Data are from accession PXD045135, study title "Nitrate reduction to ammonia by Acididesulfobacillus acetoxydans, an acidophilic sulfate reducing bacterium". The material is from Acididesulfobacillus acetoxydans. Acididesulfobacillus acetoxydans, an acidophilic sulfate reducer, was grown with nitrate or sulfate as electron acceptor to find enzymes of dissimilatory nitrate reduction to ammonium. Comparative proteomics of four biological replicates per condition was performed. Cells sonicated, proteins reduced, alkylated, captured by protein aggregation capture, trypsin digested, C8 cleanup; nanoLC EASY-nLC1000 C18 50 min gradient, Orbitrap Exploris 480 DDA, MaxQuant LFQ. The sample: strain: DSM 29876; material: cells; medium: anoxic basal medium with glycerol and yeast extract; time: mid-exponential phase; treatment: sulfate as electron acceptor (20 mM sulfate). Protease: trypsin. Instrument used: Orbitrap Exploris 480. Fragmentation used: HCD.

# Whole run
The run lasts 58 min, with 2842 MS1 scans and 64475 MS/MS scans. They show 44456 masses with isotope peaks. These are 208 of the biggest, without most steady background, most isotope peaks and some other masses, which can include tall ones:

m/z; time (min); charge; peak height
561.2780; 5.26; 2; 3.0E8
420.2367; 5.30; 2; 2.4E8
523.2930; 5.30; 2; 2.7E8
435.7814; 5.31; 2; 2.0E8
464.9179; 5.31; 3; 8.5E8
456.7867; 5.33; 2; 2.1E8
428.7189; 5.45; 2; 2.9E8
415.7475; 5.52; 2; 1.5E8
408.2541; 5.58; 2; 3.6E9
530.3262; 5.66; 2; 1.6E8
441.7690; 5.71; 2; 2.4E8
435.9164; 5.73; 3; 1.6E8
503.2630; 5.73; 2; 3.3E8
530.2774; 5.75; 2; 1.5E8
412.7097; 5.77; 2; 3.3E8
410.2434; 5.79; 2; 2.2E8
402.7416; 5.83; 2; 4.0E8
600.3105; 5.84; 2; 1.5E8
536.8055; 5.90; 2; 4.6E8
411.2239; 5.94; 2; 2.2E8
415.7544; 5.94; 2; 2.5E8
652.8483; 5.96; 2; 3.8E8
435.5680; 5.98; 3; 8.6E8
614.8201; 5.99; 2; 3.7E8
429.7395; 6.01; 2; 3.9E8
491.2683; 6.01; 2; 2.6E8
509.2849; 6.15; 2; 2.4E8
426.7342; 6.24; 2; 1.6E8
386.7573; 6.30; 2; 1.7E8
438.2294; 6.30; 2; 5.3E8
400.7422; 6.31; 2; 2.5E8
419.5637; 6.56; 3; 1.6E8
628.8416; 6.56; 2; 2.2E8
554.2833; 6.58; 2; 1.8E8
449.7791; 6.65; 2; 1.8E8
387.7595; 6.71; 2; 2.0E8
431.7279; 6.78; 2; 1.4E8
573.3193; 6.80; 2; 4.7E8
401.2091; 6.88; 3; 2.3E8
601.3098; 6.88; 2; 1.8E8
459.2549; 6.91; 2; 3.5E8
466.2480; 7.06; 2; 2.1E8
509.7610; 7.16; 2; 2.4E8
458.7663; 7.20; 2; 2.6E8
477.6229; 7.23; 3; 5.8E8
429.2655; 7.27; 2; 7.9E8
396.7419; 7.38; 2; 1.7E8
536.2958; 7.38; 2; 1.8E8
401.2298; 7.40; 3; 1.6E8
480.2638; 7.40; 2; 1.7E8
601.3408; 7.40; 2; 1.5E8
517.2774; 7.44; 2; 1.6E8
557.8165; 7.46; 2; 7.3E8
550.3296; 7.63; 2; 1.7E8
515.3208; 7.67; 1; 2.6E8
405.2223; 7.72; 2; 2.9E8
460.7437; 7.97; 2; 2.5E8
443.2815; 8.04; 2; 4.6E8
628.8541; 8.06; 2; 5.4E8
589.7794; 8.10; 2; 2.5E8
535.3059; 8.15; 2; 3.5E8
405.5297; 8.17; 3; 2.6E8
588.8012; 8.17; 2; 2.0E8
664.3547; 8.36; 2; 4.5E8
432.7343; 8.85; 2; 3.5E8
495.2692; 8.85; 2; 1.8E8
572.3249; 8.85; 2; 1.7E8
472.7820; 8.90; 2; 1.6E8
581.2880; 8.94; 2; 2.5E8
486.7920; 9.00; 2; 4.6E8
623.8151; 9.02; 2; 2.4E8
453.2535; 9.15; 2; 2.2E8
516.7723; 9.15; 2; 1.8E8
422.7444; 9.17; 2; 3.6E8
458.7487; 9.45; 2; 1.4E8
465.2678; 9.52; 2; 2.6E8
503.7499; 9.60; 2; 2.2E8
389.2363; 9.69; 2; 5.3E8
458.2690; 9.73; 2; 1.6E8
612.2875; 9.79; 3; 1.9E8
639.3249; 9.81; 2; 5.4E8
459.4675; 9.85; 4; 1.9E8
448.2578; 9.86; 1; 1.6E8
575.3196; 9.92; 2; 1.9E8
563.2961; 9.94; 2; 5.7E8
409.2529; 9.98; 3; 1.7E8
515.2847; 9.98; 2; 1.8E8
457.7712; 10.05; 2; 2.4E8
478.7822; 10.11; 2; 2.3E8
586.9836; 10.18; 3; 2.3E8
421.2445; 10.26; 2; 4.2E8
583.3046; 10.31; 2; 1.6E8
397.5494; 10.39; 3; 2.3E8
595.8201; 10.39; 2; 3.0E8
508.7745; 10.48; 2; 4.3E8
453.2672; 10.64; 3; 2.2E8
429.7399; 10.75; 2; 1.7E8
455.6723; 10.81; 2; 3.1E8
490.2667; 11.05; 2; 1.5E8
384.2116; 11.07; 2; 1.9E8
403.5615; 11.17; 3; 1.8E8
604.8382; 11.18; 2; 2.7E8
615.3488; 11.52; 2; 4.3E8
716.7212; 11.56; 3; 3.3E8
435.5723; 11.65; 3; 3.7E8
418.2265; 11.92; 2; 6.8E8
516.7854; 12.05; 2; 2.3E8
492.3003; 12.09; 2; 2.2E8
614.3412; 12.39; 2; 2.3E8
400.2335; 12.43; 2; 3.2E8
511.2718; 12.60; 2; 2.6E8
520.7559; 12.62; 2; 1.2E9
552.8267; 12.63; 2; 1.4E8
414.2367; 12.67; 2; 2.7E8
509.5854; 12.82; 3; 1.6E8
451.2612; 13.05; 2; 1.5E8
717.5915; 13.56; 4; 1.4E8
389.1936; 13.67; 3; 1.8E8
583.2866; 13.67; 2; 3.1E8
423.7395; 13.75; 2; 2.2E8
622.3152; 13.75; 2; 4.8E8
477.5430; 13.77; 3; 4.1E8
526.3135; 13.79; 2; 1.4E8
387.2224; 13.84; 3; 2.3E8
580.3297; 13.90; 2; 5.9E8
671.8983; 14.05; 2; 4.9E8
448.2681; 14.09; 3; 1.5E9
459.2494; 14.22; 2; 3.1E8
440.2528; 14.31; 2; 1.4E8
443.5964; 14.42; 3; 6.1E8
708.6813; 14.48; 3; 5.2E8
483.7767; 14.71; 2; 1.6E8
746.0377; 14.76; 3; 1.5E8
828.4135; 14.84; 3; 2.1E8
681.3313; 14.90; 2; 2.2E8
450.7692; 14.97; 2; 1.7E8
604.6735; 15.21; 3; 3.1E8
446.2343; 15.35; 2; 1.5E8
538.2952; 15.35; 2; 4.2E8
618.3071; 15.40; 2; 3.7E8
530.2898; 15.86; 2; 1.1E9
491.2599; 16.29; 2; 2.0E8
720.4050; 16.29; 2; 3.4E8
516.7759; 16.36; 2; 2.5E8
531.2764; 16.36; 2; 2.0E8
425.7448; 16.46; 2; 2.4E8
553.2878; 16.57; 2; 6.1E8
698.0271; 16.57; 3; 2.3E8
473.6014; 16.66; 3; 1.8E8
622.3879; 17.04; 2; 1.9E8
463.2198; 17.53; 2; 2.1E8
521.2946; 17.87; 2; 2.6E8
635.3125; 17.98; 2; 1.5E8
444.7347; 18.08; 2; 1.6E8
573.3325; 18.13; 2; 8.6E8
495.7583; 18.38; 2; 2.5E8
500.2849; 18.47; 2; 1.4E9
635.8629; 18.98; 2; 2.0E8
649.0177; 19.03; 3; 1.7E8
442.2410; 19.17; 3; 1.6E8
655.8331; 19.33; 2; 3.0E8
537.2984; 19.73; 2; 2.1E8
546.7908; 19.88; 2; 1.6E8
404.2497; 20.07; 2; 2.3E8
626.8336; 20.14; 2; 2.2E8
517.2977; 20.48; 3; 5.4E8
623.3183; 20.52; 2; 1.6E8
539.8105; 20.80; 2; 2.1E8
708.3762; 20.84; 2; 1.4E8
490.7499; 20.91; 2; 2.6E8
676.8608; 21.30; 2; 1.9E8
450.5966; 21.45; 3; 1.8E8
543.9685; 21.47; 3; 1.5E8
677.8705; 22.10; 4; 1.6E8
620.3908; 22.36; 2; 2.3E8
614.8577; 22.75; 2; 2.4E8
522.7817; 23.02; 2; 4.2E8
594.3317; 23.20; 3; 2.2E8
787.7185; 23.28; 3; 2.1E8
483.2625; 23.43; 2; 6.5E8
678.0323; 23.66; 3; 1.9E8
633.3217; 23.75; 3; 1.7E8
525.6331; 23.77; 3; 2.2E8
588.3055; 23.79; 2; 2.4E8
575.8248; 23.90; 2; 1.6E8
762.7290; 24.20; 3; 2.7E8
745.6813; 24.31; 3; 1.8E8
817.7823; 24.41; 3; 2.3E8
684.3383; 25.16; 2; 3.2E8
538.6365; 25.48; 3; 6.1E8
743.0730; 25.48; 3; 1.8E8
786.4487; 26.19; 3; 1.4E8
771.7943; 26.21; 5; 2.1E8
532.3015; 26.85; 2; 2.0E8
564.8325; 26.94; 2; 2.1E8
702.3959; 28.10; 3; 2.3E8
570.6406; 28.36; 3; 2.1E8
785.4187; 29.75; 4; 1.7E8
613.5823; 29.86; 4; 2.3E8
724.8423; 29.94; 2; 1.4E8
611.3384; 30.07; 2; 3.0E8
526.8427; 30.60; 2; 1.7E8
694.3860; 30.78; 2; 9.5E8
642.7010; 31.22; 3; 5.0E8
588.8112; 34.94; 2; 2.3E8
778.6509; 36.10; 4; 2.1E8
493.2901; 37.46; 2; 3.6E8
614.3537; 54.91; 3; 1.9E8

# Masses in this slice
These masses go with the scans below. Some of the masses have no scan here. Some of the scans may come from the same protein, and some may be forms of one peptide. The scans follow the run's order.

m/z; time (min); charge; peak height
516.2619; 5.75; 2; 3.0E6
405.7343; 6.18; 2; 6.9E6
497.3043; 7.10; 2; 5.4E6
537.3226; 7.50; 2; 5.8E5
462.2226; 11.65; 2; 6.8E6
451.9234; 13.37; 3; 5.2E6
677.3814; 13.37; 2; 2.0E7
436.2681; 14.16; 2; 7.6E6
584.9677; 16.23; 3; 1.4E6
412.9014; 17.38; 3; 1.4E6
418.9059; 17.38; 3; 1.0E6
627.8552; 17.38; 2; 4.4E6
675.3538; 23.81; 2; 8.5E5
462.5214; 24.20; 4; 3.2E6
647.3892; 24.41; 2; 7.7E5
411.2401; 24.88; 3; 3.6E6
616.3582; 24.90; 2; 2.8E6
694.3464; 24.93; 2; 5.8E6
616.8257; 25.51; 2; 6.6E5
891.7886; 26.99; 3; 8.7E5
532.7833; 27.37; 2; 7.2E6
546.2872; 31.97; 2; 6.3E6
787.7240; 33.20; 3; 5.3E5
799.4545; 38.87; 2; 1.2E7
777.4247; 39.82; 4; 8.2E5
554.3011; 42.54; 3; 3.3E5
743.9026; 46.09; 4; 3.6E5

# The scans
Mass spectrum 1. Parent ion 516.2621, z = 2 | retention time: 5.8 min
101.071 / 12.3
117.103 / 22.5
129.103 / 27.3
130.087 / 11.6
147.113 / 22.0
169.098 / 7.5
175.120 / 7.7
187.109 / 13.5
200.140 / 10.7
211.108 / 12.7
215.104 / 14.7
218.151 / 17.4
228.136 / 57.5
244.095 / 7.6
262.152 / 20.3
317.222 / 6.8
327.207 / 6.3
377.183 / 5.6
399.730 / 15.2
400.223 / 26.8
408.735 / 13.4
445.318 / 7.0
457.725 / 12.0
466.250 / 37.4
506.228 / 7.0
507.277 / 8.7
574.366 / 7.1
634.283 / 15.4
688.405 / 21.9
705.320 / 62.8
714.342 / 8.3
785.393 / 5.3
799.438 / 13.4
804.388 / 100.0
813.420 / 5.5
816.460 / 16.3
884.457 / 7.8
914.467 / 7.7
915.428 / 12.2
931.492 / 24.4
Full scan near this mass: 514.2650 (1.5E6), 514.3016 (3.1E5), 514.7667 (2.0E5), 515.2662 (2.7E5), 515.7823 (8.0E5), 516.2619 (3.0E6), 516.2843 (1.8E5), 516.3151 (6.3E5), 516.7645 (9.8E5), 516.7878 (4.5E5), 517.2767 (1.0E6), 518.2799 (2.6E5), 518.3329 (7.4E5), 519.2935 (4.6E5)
Rank 1: VQVAQEDSR 99%
Source protein: DUF4115 domain-containing protein (DEACI_2583, A0A8S0W8S8)
What each peak is:
- Q immonium, 101.071
- y1, 175.120
- a2, 200.140
- b2-NH3, 211.108
- b2, 228.136
- y2, 262.152
- b3, 327.207
- y3, 377.183
- y8-H2O++, 457.725
- y4, 506.228
- y5, 634.283
- y6, 705.320
- y7, 804.388
- y8-NH3, 915.428

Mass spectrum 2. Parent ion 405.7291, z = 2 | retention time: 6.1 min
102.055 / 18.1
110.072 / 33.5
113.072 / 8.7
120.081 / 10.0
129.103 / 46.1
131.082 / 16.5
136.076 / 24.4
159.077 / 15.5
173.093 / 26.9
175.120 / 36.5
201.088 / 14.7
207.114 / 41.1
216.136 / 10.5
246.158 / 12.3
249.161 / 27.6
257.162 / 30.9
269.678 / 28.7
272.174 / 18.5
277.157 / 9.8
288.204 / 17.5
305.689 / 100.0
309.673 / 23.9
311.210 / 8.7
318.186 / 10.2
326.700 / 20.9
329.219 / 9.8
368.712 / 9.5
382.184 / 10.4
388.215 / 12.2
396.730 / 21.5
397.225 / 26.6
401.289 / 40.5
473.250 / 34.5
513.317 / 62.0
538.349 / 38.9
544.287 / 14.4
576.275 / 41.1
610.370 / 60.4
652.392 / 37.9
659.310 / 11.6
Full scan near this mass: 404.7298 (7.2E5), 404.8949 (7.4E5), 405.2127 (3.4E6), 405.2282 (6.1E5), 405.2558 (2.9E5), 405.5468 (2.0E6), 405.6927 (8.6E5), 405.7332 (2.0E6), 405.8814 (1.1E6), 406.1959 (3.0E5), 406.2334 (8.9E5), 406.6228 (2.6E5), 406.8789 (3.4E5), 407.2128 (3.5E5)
Rank 1: AEPPAAVR 90%
Source protein: DUF4115 domain-containing protein (DEACI_2583, A0A8S0W8S8)
What each peak is:
- E immonium, 102.055
- a2, 173.093
- y1, 175.120
- b2, 201.088
- y5++, 257.162
- y6++, 305.689
- y5, 513.317
- y6, 610.370
Probably co-isolated: SKLPEDASNPR (3+, m/z 405.21): b2 216.136, y2 272.174, b3 329.219, y4 473.250, y5 544.287, y6 659.310

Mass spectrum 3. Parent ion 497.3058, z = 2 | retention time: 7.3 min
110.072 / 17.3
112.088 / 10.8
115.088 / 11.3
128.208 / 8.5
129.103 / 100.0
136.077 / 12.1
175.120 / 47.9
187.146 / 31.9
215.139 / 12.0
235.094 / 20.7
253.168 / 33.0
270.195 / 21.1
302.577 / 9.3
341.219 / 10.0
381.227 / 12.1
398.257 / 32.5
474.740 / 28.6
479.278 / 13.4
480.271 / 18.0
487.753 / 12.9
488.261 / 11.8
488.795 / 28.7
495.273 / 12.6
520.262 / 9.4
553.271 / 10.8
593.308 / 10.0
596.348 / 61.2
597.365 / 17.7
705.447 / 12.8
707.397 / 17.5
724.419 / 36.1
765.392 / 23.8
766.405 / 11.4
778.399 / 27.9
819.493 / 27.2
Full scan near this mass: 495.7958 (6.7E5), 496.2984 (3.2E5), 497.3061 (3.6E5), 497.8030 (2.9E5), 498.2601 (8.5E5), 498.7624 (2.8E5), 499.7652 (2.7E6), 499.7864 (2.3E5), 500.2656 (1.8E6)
Rank 1: LRQPPLNR 99%
Source protein: DUF4115 domain-containing protein (DEACI_2583, A0A8S0W8S8)
What each peak is:
- R-NH3 immonium, 112.088
- y1, 175.120
- b2-NH3, 253.168
- b2, 270.195
- b3-NH3, 381.227
- b3, 398.257
- int RQPP, 479.278
- prec-NH3++, 488.795
- b6, 705.447
- y6-NH3, 707.397
- y6, 724.419
- b7, 819.493

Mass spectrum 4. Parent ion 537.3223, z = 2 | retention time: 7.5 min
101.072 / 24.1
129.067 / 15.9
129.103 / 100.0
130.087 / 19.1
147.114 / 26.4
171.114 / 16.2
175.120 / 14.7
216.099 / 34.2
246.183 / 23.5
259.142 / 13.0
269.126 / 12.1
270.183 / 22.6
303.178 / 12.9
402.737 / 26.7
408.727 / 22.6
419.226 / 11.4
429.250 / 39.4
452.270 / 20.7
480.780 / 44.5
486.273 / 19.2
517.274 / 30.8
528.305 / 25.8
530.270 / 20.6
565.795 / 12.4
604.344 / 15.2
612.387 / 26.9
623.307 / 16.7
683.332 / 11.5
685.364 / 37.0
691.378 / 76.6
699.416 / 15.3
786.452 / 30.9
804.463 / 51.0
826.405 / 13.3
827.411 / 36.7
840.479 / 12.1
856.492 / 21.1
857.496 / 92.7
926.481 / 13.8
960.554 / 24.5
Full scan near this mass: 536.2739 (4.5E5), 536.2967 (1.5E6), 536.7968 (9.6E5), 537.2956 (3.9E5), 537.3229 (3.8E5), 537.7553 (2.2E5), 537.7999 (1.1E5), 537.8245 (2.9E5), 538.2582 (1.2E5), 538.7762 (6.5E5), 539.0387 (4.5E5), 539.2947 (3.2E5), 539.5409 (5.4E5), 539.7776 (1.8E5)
Rank 1: IGVLSGKGGTGK 99%
Source protein: 4Fe-4S binding domain protein (DEACI_1026, A0A8S0VW55)
What each peak is:
- y1-H2O, 129.103
- y1-NH3, 130.087
- y1, 147.114
- b2, 171.114
- int GGT, 216.099
- b3, 270.183
- y9++, 402.737
- y5, 419.226
- y10++, 452.270
- y11++, 480.780
- y7, 604.344
- y8, 691.378
- y9-H2O, 786.452
- y9, 804.463
- y11, 960.554

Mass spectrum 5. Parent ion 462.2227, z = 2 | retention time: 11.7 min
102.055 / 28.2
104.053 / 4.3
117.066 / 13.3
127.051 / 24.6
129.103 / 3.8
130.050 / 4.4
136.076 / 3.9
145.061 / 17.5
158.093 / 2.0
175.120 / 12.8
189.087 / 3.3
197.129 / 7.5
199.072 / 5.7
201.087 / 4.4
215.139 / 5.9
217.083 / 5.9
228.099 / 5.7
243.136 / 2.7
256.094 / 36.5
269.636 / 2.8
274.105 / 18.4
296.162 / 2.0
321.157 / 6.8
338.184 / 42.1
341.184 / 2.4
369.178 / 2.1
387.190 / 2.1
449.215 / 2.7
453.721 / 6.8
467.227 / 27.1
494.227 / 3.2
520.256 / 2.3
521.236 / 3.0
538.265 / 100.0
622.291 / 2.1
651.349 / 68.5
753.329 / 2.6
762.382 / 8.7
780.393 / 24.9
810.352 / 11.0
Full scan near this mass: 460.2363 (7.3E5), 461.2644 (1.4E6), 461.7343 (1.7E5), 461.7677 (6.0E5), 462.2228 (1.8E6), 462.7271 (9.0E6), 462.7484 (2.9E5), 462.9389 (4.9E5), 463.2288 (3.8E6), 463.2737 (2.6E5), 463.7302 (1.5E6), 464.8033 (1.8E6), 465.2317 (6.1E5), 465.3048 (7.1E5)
Rank 1: LGMQTMDK 90%
Source protein: Twitching mobility protein (DEACI_1537, A0A8S0WP09)
What each peak is:
- M immonium, 104.053
- y1-H2O, 129.103
- y4, 494.227
- y5, 622.291
- y6, 753.329
- y7, 810.352

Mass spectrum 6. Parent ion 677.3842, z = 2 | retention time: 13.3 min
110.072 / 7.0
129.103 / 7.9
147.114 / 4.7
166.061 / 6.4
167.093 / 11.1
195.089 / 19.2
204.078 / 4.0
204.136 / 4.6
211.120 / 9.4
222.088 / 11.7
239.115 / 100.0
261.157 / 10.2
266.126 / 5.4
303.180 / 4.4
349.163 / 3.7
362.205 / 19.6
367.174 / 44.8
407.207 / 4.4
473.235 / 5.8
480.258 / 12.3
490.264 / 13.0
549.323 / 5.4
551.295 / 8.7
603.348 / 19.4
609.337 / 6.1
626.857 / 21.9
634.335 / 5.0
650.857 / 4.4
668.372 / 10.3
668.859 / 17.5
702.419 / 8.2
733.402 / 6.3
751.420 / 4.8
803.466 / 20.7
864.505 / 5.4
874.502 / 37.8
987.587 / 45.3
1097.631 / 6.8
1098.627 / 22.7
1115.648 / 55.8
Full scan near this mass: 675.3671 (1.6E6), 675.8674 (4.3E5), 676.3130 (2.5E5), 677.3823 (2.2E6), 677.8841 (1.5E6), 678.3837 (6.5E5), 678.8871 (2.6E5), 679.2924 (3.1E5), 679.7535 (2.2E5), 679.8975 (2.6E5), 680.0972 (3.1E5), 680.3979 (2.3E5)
Rank 1: THQLATVLQTGGK 99%
Source protein: Twitching mobility protein (DEACI_1537, A0A8S0WP09)
What each peak is:
- H immonium, 110.072
- y1-H2O, 129.103
- y1, 147.114
- y2, 204.136
- a2, 211.120
- b2, 239.115
- y3, 261.157
- int HQ, 266.126
- b3-H2O, 349.163
- y4, 362.205
- b3, 367.174
- y5-NH3, 473.235
- b4, 480.258
- y5, 490.264
- y11-H2O++, 549.323
- b5, 551.295
- y6, 603.348
- y12++, 626.857
- b6-H2O, 634.335
- prec-H2O++, 668.372
- y7, 702.419
- b7-H2O, 733.402
- b7, 751.420
- y8, 803.466
- b8, 864.505
- y9, 874.502
- y10, 987.587
- y11-H2O, 1097.631
- y11-NH3, 1098.627
- y11, 1115.648

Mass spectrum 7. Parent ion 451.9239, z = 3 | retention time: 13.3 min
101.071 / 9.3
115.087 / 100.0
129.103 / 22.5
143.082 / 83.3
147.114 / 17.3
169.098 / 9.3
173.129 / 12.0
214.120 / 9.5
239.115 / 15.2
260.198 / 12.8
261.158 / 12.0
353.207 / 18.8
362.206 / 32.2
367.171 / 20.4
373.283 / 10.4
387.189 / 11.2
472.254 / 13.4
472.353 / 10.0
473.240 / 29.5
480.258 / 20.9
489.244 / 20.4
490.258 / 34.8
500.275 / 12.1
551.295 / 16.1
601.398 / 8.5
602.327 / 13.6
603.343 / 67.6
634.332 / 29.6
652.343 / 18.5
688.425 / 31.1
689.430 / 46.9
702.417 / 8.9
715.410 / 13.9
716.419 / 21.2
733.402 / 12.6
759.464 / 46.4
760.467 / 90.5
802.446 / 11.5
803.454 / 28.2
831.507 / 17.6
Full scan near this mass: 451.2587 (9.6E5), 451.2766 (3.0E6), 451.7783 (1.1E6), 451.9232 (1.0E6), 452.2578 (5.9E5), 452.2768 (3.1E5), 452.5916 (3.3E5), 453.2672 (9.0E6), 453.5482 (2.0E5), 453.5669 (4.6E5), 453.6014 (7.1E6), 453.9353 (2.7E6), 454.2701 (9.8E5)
Same neutral mass as scan 6, in a different charge state and at about the same time. The peaks in common include that scan's b5, y1, y3, y4, y5, y6, y7 and y8.
Rank 1: THQLATVLQTGGK 99%
Source protein: Twitching mobility protein (DEACI_1537, A0A8S0WP09)
What each peak is:
- Q immonium, 101.071
- y1-H2O, 129.103
- y1, 147.114
- b2, 239.115
- y3, 261.158
- y4, 362.206
- b3, 367.171
- y5-H2O, 472.254
- y5-NH3, 473.240
- b4, 480.258
- y5, 490.258
- b5, 551.295
- y6, 603.343
- b6-H2O, 634.332
- b6, 652.343
- y7, 702.417
- b7-H2O, 733.402
- y8, 803.454
Probably co-isolated: AAASEVILK (2+, m/z 451.28): b2 143.082, b3 214.120, y2 260.198, y3 373.283, y4 472.353, y6 688.425, y7 759.464

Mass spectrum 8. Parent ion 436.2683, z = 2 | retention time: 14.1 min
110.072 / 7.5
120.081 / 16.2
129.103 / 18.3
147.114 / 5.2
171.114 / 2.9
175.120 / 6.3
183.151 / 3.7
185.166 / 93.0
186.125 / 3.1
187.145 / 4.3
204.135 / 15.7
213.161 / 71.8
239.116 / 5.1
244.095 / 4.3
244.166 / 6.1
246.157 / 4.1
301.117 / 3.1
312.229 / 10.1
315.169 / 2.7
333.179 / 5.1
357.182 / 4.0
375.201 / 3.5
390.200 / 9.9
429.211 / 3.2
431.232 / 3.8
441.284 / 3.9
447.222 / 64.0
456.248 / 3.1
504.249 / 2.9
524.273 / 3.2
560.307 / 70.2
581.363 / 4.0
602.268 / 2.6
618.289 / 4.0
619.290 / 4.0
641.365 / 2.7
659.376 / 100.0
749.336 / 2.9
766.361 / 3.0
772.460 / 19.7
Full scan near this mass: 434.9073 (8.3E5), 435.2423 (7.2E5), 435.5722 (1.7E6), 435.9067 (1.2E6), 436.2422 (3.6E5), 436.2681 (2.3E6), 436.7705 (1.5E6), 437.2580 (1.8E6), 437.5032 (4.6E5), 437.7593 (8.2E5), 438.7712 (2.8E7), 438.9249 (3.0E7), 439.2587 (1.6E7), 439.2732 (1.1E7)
Rank 1: VLVIGGEGK 99%
Source protein: 23S rRNA (Guanosine-2'-O-)-methyltransferase RlmB (DEACI_0724, A0A8S0Y1X7)
What each peak is:
- y1-H2O, 129.103
- y1, 147.114
- int IG, 171.114
- a2, 185.166
- y2-H2O, 186.125
- y2, 204.135
- b2, 213.161
- int GGE, 244.095
- int GGEG, 301.117
- b3, 312.229
- y3-H2O, 315.169
- y3, 333.179
- int IGGE, 357.182
- y4, 390.200
- y5-H2O, 429.211
- y5, 447.222
- y6, 560.307
- y7-H2O, 641.365
- y7, 659.376
- y8, 772.460

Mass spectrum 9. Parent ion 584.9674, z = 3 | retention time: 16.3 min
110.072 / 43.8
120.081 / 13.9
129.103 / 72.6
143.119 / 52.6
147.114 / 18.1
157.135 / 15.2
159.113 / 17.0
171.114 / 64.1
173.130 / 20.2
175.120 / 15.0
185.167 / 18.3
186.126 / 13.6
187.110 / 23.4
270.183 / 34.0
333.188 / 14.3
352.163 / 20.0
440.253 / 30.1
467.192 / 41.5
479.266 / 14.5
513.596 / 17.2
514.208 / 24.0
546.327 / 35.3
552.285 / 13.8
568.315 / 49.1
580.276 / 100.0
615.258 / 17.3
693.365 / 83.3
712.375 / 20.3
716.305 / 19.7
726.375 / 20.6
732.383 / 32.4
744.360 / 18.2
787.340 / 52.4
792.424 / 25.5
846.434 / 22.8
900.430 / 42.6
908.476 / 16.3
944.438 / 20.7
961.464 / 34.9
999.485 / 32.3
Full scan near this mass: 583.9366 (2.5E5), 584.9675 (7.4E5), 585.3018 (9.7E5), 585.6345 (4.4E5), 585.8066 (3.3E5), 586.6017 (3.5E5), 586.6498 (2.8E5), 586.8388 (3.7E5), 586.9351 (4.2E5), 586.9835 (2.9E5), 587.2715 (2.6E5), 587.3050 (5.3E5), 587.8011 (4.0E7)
Rank 1: DVHDIIVDNGEGKVDK 99%
Source protein: 5-dehydro-4-deoxy-D-glucuronate isomerase (DEACI_0487, A0A8S0WRE0)
What each peak is:
- H immonium, 110.072
- y1-H2O, 129.103
- y1, 147.114
- int GK, 186.126
- a2, 187.110
- b3, 352.163
- b4, 467.192
- int HDII, 479.266
- y5, 546.327
- b5, 580.276
- b6, 693.365
- y7, 732.383
- b7, 792.424
- y8, 846.434
- y9-NH3, 944.438
- y9, 961.464

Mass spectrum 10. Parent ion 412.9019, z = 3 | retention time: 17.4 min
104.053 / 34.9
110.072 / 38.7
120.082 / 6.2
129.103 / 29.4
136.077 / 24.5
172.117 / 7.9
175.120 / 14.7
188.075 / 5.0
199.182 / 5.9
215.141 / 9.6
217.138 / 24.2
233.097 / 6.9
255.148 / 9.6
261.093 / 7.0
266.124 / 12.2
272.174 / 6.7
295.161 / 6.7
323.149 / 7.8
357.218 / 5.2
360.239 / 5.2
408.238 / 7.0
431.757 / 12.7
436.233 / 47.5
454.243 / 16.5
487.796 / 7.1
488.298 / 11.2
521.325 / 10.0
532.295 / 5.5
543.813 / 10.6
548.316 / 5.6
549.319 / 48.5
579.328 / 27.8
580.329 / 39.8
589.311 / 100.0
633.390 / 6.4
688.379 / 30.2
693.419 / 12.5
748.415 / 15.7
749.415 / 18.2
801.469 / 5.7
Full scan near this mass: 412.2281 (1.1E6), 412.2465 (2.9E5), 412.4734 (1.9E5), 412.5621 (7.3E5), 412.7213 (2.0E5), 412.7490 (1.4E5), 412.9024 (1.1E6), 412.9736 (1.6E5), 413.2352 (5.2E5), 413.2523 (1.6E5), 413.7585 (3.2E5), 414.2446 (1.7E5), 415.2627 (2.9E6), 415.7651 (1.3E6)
Rank 1: HQGLLVYT[-18.0106]APR 85%
Source protein: 23S rRNA (Guanosine-2'-O-)-methyltransferase RlmB (DEACI_0724, A0A8S0Y1X7)
What each peak is:
- H immonium, 110.072
- Y immonium, 136.077
- y1, 175.120
- y2-NH3, 255.148
- b2, 266.124
- y2, 272.174
- y5++, 295.161
- b3, 323.149
- y4-H2O, 408.238
- b4, 436.233
- a5, 521.325
- b5-NH3, 532.295
- b5, 549.319
- y5, 589.311
- y6, 688.379
- y7, 801.469

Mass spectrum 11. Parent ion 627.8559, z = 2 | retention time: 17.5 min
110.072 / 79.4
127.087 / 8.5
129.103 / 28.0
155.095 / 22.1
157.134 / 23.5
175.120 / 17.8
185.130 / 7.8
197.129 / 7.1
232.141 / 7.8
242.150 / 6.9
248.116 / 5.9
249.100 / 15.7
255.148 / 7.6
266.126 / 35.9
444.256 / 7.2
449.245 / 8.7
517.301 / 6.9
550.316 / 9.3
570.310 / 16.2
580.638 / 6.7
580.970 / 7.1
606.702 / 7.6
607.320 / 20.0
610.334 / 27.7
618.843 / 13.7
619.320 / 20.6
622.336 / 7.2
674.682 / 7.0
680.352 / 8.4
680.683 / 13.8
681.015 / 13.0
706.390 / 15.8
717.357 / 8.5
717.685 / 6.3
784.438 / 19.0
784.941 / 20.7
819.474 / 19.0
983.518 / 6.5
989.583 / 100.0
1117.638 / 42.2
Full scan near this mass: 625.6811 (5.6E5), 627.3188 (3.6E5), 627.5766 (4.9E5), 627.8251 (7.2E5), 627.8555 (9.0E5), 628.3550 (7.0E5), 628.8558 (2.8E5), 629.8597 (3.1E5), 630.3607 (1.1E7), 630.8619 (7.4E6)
Relative to scan 10, this peptide measures about 18.01 Da heavier. The peaks in common include that scan's b2 and y1. Moved by the same mass: that scan's y5 to 607.320, y6 to 706.390, y7 to 819.474.
Rank 1: HQGLLVYTAPR 99%
Source protein: 23S rRNA (Guanosine-2'-O-)-methyltransferase RlmB (DEACI_0724, A0A8S0Y1X7)
What each peak is:
- H immonium, 110.072
- y1, 175.120
- b2-H2O, 248.116
- b2-NH3, 249.100
- y2-NH3, 255.148
- b2, 266.126
- y4, 444.256
- y10-H2O++, 550.316
- y5, 607.320
- prec-H2O++, 618.843
- y6, 706.390
- y7, 819.474
- y9, 989.583
- y10, 1117.638

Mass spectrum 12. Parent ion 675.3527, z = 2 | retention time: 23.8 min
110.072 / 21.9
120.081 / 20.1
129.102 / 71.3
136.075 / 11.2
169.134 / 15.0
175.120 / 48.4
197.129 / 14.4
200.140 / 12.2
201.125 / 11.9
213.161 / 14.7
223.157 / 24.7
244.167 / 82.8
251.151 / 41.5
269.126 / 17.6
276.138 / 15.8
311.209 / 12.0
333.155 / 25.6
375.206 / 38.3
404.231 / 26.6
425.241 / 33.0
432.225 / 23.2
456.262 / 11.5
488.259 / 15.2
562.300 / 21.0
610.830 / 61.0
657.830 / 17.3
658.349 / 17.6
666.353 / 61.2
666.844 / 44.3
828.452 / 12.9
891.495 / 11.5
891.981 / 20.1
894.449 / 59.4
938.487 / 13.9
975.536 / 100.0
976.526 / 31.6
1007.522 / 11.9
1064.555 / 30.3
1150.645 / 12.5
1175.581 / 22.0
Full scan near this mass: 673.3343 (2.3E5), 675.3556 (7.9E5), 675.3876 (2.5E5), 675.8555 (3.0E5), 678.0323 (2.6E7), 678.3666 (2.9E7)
Rank 1: ERGIPFQFAER 99%
Source protein: 23S rRNA (Guanosine-2'-O-)-methyltransferase RlmB (DEACI_0724, A0A8S0Y1X7)
What each peak is:
- F immonium, 120.081
- y1, 175.120
- b2-NH3, 269.126
- y3, 375.206
- b4, 456.262
- b8++, 488.259
- y10++, 610.830
- prec-H2O++, 666.353
- prec-NH3++, 666.844
- b7, 828.452
- y7, 894.449
- y8, 1007.522
- y9, 1064.555
- b10, 1175.581

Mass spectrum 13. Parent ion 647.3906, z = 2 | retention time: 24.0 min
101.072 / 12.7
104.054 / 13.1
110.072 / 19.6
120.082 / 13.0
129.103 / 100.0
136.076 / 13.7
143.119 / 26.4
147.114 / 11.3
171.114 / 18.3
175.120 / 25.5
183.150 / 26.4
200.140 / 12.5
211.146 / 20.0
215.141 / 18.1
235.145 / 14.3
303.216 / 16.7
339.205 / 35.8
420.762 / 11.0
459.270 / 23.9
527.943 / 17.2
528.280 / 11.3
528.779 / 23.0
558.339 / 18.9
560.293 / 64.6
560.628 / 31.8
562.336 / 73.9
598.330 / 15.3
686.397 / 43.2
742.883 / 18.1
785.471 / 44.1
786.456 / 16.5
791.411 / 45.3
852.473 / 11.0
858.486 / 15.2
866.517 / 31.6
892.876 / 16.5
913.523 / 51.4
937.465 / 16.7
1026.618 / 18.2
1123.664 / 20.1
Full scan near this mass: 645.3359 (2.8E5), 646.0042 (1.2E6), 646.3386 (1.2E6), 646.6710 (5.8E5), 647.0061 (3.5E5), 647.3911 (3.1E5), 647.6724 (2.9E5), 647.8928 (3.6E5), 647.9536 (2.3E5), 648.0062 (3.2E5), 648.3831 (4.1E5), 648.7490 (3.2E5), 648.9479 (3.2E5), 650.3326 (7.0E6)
Rank 1: AVPLQVQVGGGIR 99%
Source protein: 1-(5-phosphoribosyl)-5-[(5-phosphoribosylamino)methylideneamino] imidazole-4-carboxamide isomerase (hisA, A0A8S0XCF9)
What each peak is:
- Q immonium, 101.072
- a2, 143.119
- b2, 171.114
- y1, 175.120
- int PLQ, 339.205
- y5, 459.270
- y6, 558.339
- y11++, 562.336
- y7, 686.397
- y8, 785.471
- y9, 913.523
- y10, 1026.618
- y11, 1123.664

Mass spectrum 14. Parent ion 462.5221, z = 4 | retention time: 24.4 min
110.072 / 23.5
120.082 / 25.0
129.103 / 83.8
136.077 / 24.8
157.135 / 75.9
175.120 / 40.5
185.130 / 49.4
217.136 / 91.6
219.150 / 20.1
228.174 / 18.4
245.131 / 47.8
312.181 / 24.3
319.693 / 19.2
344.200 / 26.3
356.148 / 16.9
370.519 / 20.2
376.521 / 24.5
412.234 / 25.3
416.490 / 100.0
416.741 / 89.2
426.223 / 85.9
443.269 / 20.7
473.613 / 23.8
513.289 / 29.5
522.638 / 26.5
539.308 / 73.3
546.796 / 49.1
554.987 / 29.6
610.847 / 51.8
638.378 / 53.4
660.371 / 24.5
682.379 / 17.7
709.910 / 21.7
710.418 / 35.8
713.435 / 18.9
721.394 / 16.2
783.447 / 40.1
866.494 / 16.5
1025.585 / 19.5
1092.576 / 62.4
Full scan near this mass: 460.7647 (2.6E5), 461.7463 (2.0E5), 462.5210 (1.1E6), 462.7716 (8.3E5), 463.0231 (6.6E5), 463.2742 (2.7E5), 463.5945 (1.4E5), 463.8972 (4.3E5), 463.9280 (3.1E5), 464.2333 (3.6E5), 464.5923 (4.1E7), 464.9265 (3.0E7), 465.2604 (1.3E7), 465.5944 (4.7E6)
Rank 1: LAPFVVKPEEVVINHR 99%
Source protein: 5-dehydro-4-deoxy-D-glucuronate isomerase (DEACI_0487, A0A8S0WRE0)
What each peak is:
- H immonium, 110.072
- F immonium, 120.082
- a2, 157.135
- y1, 175.120
- b2, 185.130
- int PF-CO, 217.136
- int VK, 228.174
- int PF, 245.131
- y2, 312.181
- y5++, 319.693
- int PFV, 344.200
- int PEE, 356.148
- y14++++, 416.490
- y14++++ iso1, 416.741
- y3, 426.223
- int PFVV, 443.269
- y12+++, 473.613
- y13+++, 522.638
- y4, 539.308
- y9++, 546.796
- y14+++, 554.987
- y10++, 610.847
- y5, 638.378
- y11++, 660.371
- y12++, 709.910
- y12++ iso1, 710.418
- y13++, 783.447
- y7, 866.494
- y9, 1092.576

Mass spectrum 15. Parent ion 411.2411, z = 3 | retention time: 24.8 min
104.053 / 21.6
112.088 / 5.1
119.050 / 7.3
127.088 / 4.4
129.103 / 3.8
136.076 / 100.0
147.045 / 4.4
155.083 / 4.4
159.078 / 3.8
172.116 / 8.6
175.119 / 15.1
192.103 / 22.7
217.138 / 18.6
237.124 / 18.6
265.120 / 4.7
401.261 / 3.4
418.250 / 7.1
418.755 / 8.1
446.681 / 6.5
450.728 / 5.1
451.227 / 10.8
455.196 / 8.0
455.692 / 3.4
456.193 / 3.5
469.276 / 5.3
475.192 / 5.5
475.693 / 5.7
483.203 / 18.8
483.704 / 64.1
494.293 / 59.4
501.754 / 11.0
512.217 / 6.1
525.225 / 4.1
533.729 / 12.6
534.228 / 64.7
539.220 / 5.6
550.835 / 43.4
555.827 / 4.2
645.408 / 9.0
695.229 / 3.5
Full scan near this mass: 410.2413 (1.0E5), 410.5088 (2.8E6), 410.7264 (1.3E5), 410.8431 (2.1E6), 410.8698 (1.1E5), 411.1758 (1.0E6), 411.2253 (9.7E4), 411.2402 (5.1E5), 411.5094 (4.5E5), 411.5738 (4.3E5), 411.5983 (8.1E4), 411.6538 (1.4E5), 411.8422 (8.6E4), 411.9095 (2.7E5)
Rank 1: MLGERPLLFR 99%
Source protein: Hydrolase, NUDIX (DEACI_0684, A0A8S0Y1W9)
What each peak is:
- M immonium, 104.053
- R-NH3 immonium, 112.088
- y1, 175.119
- a2, 217.138
- y6++, 401.261
- y3-NH3, 418.250
- y8++, 494.293
- y9++, 550.835
- y5, 645.408

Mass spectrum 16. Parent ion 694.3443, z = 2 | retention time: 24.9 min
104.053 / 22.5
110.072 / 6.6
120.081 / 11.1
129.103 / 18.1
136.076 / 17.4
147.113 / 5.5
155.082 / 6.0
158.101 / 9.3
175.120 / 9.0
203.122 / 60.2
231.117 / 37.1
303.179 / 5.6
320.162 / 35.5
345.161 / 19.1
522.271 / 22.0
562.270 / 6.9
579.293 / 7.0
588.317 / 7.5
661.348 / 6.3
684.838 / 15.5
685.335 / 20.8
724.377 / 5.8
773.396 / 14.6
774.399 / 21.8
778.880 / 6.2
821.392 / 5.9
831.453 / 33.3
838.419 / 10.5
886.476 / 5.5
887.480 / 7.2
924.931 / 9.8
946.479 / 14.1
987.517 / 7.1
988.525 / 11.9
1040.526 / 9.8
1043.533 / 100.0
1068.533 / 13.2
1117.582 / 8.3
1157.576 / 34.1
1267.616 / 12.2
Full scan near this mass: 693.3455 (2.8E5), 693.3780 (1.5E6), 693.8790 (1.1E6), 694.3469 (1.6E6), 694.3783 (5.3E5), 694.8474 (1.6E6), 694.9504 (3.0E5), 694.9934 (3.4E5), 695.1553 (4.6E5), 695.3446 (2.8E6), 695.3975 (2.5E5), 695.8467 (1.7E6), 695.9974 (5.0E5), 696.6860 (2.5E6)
Rank 1: MVNPDGLRNAPGF 99%
Source protein: Twitching mobility protein (DEACI_1537, A0A8S0WP09)
What each peak is:
- M immonium, 104.053
- F immonium, 120.081
- int PG, 155.082
- a2, 203.122
- b2, 231.117
- y3, 320.162
- b3, 345.161
- y10++, 522.271
- y11++, 579.293
- y6, 661.348
- prec-H2O++, 685.335
- y8, 831.453
- y9, 946.479
- y10, 1043.533
- b10, 1068.533
- y11, 1157.576
Probably co-isolated: VGIETLGQGIDGAR (2+, m/z 693.37): y1 175.120, y3 303.179, y6 588.317, y8 773.396, y9 886.476

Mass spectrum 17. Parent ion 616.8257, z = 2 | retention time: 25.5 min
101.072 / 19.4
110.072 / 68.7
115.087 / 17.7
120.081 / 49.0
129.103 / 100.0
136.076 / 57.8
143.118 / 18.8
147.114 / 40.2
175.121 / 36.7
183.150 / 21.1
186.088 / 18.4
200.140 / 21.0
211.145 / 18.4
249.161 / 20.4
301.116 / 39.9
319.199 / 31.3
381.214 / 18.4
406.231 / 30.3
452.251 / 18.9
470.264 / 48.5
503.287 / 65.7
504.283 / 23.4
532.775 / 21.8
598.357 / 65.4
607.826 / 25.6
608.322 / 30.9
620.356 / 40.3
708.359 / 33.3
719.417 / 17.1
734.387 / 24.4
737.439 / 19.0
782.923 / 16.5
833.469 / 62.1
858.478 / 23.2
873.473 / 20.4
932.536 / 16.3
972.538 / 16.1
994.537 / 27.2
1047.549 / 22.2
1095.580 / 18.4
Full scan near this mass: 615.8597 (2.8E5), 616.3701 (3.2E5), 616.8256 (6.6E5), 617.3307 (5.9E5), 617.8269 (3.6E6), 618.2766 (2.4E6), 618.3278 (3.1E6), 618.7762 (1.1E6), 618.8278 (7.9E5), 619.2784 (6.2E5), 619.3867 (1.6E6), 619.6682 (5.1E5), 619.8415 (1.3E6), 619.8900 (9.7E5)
Rank 1: ANDVNVNLFAR 99%
Source protein: Amino acid permease-associated region (DEACI_1275, A0A8S0WF30)
What each peak is:
- F immonium, 120.081
- y1, 175.121
- b2, 186.088
- b3, 301.116
- prec-H2O++, 607.826
- prec-H2O++ iso1, 608.322
- y5, 620.356
- y6, 719.417
- y7, 833.469
- y8, 932.536

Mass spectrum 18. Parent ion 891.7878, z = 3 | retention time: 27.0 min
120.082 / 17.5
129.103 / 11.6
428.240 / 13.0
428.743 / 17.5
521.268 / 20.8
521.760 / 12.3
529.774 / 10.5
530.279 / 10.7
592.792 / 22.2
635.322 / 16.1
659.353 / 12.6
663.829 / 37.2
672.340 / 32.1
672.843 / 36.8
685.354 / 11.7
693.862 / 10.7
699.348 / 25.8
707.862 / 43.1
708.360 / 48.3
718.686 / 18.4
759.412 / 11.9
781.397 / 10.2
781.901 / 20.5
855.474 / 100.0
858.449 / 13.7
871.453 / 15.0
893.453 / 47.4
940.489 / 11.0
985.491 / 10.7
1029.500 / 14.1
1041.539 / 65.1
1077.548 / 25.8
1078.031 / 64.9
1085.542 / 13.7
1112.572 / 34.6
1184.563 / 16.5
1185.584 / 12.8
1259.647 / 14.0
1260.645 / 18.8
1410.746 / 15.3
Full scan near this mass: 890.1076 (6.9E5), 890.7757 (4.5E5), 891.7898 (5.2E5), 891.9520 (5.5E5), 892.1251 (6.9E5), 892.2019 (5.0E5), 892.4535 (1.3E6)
Rank 1: QGATHLHVVDLDGAFAGEPVNDAAIR 90%
Source protein: 1-(5-phosphoribosyl)-5-[(5-phosphoribosylamino)methylideneamino] imidazole-4-carboxamide isomerase (hisA, A0A8S0XCF9)
What each peak is:
- F immonium, 120.082
- y8++, 428.240
- y10++, 521.268
- b10++, 529.774
- b10++ iso1, 530.279
- b12-NH3++, 635.322
- y6, 659.353
- b13-NH3++, 663.829
- b13++, 672.340
- b13++ iso1, 672.843
- y14-H2O++, 685.354
- b14-NH3++, 699.348
- b14++, 707.862
- b14++ iso1, 708.360
- b15++, 781.397
- y8, 855.474
- y10, 1041.539
- y11, 1112.572
- y12, 1259.647
- y12 iso1, 1260.645

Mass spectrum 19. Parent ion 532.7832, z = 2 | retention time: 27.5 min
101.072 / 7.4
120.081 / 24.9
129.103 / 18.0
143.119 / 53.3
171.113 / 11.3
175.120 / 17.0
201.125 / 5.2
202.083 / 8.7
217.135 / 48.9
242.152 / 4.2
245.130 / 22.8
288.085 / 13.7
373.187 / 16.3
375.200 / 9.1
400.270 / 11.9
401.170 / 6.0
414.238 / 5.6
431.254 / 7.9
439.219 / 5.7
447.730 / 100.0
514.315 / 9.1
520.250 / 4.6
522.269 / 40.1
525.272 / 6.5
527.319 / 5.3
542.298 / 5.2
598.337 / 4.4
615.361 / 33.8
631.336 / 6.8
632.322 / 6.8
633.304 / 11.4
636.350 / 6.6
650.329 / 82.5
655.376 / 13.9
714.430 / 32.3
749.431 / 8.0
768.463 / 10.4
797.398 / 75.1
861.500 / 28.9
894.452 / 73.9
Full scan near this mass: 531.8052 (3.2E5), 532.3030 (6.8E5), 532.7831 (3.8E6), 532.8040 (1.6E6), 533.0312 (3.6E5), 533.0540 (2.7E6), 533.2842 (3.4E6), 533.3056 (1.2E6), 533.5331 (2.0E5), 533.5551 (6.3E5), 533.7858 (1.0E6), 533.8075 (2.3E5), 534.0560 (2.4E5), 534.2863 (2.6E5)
Compared with scan 12, this peptide measures about 285.14 Da lighter. Shared peaks include scan 12's y1, y3 and y7.
Rank 1: GIPFQFAER 99%
Source protein: 23S rRNA (Guanosine-2'-O-)-methyltransferase RlmB (DEACI_0724, A0A8S0Y1X7)
What each peak is:
- Q immonium, 101.072
- F immonium, 120.081
- a2, 143.119
- b2, 171.113
- y1, 175.120
- int PF-CO, 217.135
- int PF, 245.130
- int PFQ, 373.187
- y3, 375.200
- y7-NH3++, 439.219
- y7++, 447.730
- y4, 522.269
- y5-H2O, 632.322
- y5-NH3, 633.304
- y5, 650.329
- y6, 797.398
- y7, 894.452
Probably co-isolated: LGDKIQLVGDDLFVTNPKR (4+, m/z 532.80): y3 400.270, b4 414.238, y4 514.315, b5 527.319, y5 615.361, b6 655.376, y6 714.430, b7 768.463, y7 861.500

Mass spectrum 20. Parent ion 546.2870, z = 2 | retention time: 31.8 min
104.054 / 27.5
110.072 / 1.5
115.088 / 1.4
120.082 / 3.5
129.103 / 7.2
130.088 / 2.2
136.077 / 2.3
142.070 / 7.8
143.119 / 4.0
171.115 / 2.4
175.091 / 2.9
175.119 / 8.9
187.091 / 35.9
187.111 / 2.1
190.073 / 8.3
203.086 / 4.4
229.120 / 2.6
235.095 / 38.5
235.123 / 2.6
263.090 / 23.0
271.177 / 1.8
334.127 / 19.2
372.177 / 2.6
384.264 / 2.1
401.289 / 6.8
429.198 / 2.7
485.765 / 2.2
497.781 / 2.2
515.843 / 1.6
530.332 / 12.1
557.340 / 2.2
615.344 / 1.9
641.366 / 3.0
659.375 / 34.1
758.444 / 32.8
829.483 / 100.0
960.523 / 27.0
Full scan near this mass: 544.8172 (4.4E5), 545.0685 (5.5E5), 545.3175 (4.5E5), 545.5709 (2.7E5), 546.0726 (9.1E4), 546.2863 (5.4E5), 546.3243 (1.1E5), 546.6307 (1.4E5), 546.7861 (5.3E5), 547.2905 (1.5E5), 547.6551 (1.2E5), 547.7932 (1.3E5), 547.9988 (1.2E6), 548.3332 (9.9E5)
Rank 1: MMAVEELLR 99%
Source protein: Twitching mobility protein (DEACI_1537, A0A8S0WP09)
What each peak is:
- M immonium, 104.054
- int AV-CO, 143.119
- int AV, 171.115
- int MA-CO, 175.091
- y1, 175.119
- int MA, 203.086
- int VE, 229.120
- a2, 235.095
- b2, 263.090
- y2-NH3, 271.177
- b3, 334.127
- int EEL, 372.177
- y3-NH3, 384.264
- y3, 401.289
- int AVEE, 429.198
- y4, 530.332
- y5-H2O, 641.366
- y5, 659.375
- y6, 758.444
- y7, 829.483
- y8, 960.523

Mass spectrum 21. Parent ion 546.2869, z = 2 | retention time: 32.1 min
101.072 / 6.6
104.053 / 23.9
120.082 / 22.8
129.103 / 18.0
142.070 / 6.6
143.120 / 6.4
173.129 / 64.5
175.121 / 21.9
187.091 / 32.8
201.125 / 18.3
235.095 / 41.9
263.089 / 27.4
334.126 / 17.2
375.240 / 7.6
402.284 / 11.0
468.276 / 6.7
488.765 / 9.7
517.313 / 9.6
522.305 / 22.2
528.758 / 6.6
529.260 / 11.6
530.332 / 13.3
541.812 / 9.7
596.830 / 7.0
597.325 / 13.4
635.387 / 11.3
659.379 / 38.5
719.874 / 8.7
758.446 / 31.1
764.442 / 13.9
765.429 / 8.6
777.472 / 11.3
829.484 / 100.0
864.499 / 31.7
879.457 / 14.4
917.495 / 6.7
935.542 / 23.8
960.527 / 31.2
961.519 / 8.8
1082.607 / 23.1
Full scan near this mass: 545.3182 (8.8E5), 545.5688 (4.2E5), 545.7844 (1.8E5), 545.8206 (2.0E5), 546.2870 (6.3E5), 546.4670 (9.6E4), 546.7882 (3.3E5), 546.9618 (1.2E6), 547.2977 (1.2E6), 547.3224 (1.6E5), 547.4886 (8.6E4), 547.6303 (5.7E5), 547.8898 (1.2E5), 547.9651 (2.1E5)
The same precursor as scan 20 and at about the same time. Shared peaks include that scan's b2, b3, y1, y4, y5, y6, y7 and y8.
Rank 1: MMAVEELLR 99%
Source protein: Twitching mobility protein (DEACI_1537, A0A8S0WP09)
What each peak is:
- M immonium, 104.053
- y1, 175.121
- a2, 235.095
- b2, 263.089
- b3, 334.126
- y4, 530.332
- y5, 659.379
- y6, 758.446
- y7, 829.484
- y8, 960.527
Probably co-isolated: SLNNQFASFIDKVR (3+, m/z 546.96): b2 201.125, y3 402.284, y4 517.313, y6 777.472, y7 864.499, y8 935.542, y9 1082.607

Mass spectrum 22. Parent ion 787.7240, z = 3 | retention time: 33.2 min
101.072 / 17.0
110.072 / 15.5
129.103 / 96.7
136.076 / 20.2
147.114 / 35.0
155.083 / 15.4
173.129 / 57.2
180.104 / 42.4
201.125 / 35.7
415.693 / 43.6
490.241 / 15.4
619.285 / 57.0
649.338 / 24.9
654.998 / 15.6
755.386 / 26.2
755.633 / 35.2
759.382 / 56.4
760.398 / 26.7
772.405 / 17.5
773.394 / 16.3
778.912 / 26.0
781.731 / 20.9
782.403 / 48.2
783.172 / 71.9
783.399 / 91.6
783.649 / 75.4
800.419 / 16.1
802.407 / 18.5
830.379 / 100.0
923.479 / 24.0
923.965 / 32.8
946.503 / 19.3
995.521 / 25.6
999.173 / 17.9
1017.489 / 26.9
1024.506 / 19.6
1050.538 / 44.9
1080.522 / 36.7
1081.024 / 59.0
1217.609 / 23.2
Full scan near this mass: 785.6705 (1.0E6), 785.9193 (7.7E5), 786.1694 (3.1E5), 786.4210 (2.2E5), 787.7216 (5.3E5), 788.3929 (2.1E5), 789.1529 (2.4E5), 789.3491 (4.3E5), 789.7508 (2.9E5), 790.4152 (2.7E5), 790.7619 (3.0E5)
Rank 1: TVLDEFRELNLAEPNESNNR selected as M+1 85%
Source protein: MCRA family (DEACI_2923, A0A8S0W4C8)
What each peak is:
- a2, 173.129
- b2, 201.125
- y7++, 415.693
- y4, 490.241
- y5, 619.285
- prec-NH3+++, 781.731
- y7, 830.379
- y18++, 1080.522
- y18++ iso1, 1081.024
- b10, 1217.609

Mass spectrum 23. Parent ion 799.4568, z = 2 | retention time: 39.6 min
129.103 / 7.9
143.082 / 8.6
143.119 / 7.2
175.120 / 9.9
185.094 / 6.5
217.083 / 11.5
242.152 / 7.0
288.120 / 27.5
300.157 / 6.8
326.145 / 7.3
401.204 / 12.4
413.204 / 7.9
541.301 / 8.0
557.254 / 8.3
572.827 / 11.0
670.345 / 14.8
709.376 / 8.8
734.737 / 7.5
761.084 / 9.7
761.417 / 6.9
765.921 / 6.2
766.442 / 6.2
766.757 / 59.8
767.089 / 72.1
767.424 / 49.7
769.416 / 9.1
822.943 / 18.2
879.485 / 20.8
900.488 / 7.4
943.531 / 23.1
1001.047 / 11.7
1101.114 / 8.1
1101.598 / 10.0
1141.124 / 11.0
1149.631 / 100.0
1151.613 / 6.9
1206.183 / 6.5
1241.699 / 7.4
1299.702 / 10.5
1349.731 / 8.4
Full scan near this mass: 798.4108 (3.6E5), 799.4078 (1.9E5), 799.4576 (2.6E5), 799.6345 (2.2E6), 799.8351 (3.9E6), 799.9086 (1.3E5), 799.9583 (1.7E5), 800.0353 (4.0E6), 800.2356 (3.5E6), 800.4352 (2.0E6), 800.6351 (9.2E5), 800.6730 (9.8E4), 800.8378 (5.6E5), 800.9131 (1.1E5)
Rank 1: TVGLAESPLTRAGGLR 20% / VK[+42.0106]KEDVLGQDIRR 15% / VKK[+42.0106]EDVLGQDIRR 10% / [+42.0106]-VKKEDVLGQDIRR 5%
What each peak is (best match):
- y1, 175.120

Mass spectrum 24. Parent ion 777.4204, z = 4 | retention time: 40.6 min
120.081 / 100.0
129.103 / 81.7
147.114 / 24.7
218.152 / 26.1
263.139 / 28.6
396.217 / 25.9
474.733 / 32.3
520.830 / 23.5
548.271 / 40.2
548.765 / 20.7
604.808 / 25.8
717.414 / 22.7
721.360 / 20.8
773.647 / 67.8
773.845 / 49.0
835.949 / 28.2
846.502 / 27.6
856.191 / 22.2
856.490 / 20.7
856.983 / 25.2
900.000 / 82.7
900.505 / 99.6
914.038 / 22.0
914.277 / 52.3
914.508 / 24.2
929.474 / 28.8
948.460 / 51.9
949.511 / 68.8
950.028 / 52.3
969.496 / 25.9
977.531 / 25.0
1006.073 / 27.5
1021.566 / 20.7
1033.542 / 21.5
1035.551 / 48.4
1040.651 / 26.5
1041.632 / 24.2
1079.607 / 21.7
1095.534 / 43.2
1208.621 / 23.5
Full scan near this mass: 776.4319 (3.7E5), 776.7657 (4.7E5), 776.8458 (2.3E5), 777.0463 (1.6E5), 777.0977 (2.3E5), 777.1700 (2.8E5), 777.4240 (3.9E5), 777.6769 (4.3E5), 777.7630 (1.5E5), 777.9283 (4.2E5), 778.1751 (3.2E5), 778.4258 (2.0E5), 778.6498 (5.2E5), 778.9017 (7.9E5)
Rank 1: not identified

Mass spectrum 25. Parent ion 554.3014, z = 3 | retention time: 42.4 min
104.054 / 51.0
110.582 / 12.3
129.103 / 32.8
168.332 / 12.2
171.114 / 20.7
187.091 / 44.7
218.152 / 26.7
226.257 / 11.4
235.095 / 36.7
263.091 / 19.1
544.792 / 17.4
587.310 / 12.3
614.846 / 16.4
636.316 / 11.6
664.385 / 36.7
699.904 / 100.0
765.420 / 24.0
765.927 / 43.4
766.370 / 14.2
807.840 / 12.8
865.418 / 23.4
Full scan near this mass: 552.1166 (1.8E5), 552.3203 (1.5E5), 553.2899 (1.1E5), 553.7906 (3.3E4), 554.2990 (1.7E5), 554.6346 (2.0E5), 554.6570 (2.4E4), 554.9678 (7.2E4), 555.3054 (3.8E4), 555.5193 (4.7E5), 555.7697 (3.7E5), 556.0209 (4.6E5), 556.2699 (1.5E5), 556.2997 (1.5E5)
Rank 1: MMAVEELLRLAGEAK 90%
Source protein: Twitching mobility protein (DEACI_1537, A0A8S0WP09)
What each peak is:
- M immonium, 104.054
- y1-H2O, 129.103
- int AV, 171.114
- y2, 218.152
- a2, 235.095
- b2, 263.091
- y11++, 614.846
- y12++, 664.385
- y13++, 699.904
- y14++, 765.420
- y14++ iso1, 765.927

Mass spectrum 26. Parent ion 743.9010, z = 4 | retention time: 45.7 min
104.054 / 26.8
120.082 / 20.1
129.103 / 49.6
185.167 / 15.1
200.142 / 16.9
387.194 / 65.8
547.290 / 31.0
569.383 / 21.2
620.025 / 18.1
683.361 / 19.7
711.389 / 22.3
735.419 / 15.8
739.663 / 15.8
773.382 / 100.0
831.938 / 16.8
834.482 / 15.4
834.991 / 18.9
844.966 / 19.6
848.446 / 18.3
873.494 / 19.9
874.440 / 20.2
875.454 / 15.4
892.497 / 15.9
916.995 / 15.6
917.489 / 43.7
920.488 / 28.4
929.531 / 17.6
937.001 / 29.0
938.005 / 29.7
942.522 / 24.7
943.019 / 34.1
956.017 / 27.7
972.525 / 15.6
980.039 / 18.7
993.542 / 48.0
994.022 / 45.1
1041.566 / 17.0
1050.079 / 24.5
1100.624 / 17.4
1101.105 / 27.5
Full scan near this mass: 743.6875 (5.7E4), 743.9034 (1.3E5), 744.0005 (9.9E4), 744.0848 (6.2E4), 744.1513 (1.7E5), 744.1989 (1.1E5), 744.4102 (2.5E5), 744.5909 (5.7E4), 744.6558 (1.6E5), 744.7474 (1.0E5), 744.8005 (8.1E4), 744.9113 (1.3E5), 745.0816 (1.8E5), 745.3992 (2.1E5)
Rank 1: LGMQTMDKAITDLLRQGIITPETAAER 90%
Source protein: Twitching mobility protein (DEACI_1537, A0A8S0WP09)
What each peak is:
- M immonium, 104.054
- y7++, 387.194
- y5, 547.290
- y7, 773.382
- y15++, 834.482
- y23+++, 848.446
- y8, 874.440
- b17++, 937.001
- y17++, 942.522
- y17++ iso1, 943.019
- b18++, 993.542
- b19-NH3++, 1041.566
- b19++, 1050.079
- y10, 1100.624

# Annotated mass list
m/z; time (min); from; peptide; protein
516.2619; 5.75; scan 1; VQVAQEDSR; DUF4115 domain-containing protein (A0A8S0W8S8)
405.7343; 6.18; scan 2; AEPPAAVR; DUF4115 domain-containing protein (A0A8S0W8S8)
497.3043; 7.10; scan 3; LRQPPLNR; DUF4115 domain-containing protein (A0A8S0W8S8)
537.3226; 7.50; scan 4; IGVLSGKGGTGK; 4Fe-4S binding domain protein (A0A8S0VW55)
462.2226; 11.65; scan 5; LGMQTMDK; Twitching mobility protein (A0A8S0WP09)
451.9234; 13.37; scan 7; THQLATVLQTGGK; Twitching mobility protein (A0A8S0WP09)
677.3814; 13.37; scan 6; THQLATVLQTGGK; Twitching mobility protein (A0A8S0WP09)
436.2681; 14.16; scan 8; VLVIGGEGK; 23S rRNA (Guanosine-2'-O-)-methyltransferase RlmB (A0A8S0Y1X7)
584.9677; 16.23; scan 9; DVHDIIVDNGEGKVDK; 5-dehydro-4-deoxy-D-glucuronate isomerase (A0A8S0WRE0)
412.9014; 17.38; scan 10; HQGLLVYT[-18.0106]APR; 23S rRNA (Guanosine-2'-O-)-methyltransferase RlmB (A0A8S0Y1X7)
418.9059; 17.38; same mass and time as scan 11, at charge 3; HQGLLVYTAPR; 23S rRNA (Guanosine-2'-O-)-methyltransferase RlmB (A0A8S0Y1X7)
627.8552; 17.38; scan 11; HQGLLVYTAPR; 23S rRNA (Guanosine-2'-O-)-methyltransferase RlmB (A0A8S0Y1X7)
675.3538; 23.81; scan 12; ERGIPFQFAER; 23S rRNA (Guanosine-2'-O-)-methyltransferase RlmB (A0A8S0Y1X7)
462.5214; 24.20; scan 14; LAPFVVKPEEVVINHR; 5-dehydro-4-deoxy-D-glucuronate isomerase (A0A8S0WRE0)
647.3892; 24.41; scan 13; AVPLQVQVGGGIR; hisA
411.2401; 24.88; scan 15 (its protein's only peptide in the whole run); MLGERPLLFR; Hydrolase, NUDIX (A0A8S0Y1W9) (rests on one peptide)
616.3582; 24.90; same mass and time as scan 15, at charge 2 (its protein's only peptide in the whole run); MLGERPLLFR; Hydrolase, NUDIX (A0A8S0Y1W9) (rests on one peptide)
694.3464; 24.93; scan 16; MVNPDGLRNAPGF; Twitching mobility protein (A0A8S0WP09)
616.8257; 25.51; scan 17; ANDVNVNLFAR; Amino acid permease-associated region (A0A8S0WF30)
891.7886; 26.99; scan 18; QGATHLHVVDLDGAFAGEPVNDAAIR; hisA
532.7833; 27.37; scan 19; GIPFQFAER; 23S rRNA (Guanosine-2'-O-)-methyltransferase RlmB (A0A8S0Y1X7)
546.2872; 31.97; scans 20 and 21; MMAVEELLR; Twitching mobility protein (A0A8S0WP09)
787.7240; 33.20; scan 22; TVLDEFRELNLAEPNESNNR selected as M+1; MCRA family (A0A8S0W4C8)
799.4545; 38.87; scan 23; TVGLAESPLTRAGGLR (only a guess); -
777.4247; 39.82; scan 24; unknown; -
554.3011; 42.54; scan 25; MMAVEELLRLAGEAK; Twitching mobility protein (A0A8S0WP09)
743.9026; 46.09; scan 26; LGMQTMDKAITDLLRQGIITPETAAER; Twitching mobility protein (A0A8S0WP09)

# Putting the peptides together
- Scans 1, 2 and 3: 3 peptides of DUF4115 domain-containing protein (DEACI_2583, A0A8S0W8S8). These scans cover residues 120-127 and 165-181 of its 196 residues.
- Scans 5, 6, 7, 16, 20, 21, 25 and 26: 6 peptides of Twitching mobility protein (DEACI_1537, A0A8S0WP09). These scans cover residues 1-15 and 300-352 of its 352 residues.
- Scans 8, 10, 11, 12 and 19: 4 peptides of 23S rRNA (Guanosine-2'-O-)-methyltransferase RlmB (DEACI_0724, A0A8S0Y1X7). These scans cover residues 45-55, 67-77 and 192-200 of its 246 residues.
- Scans 9 and 14: 2 peptides of 5-dehydro-4-deoxy-D-glucuronate isomerase (DEACI_0487, A0A8S0WRE0). These scans cover residues 112-127 and 135-150 of its 267 residues.
- Scans 13 and 18: 2 peptides of 1-(5-phosphoribosyl)-5-[(5-phosphoribosylamino)methylideneamino] imidazole-4-carboxamide isomerase (hisA, A0A8S0XCF9). These scans cover residues 42-67 and 72-84 of its 243 residues.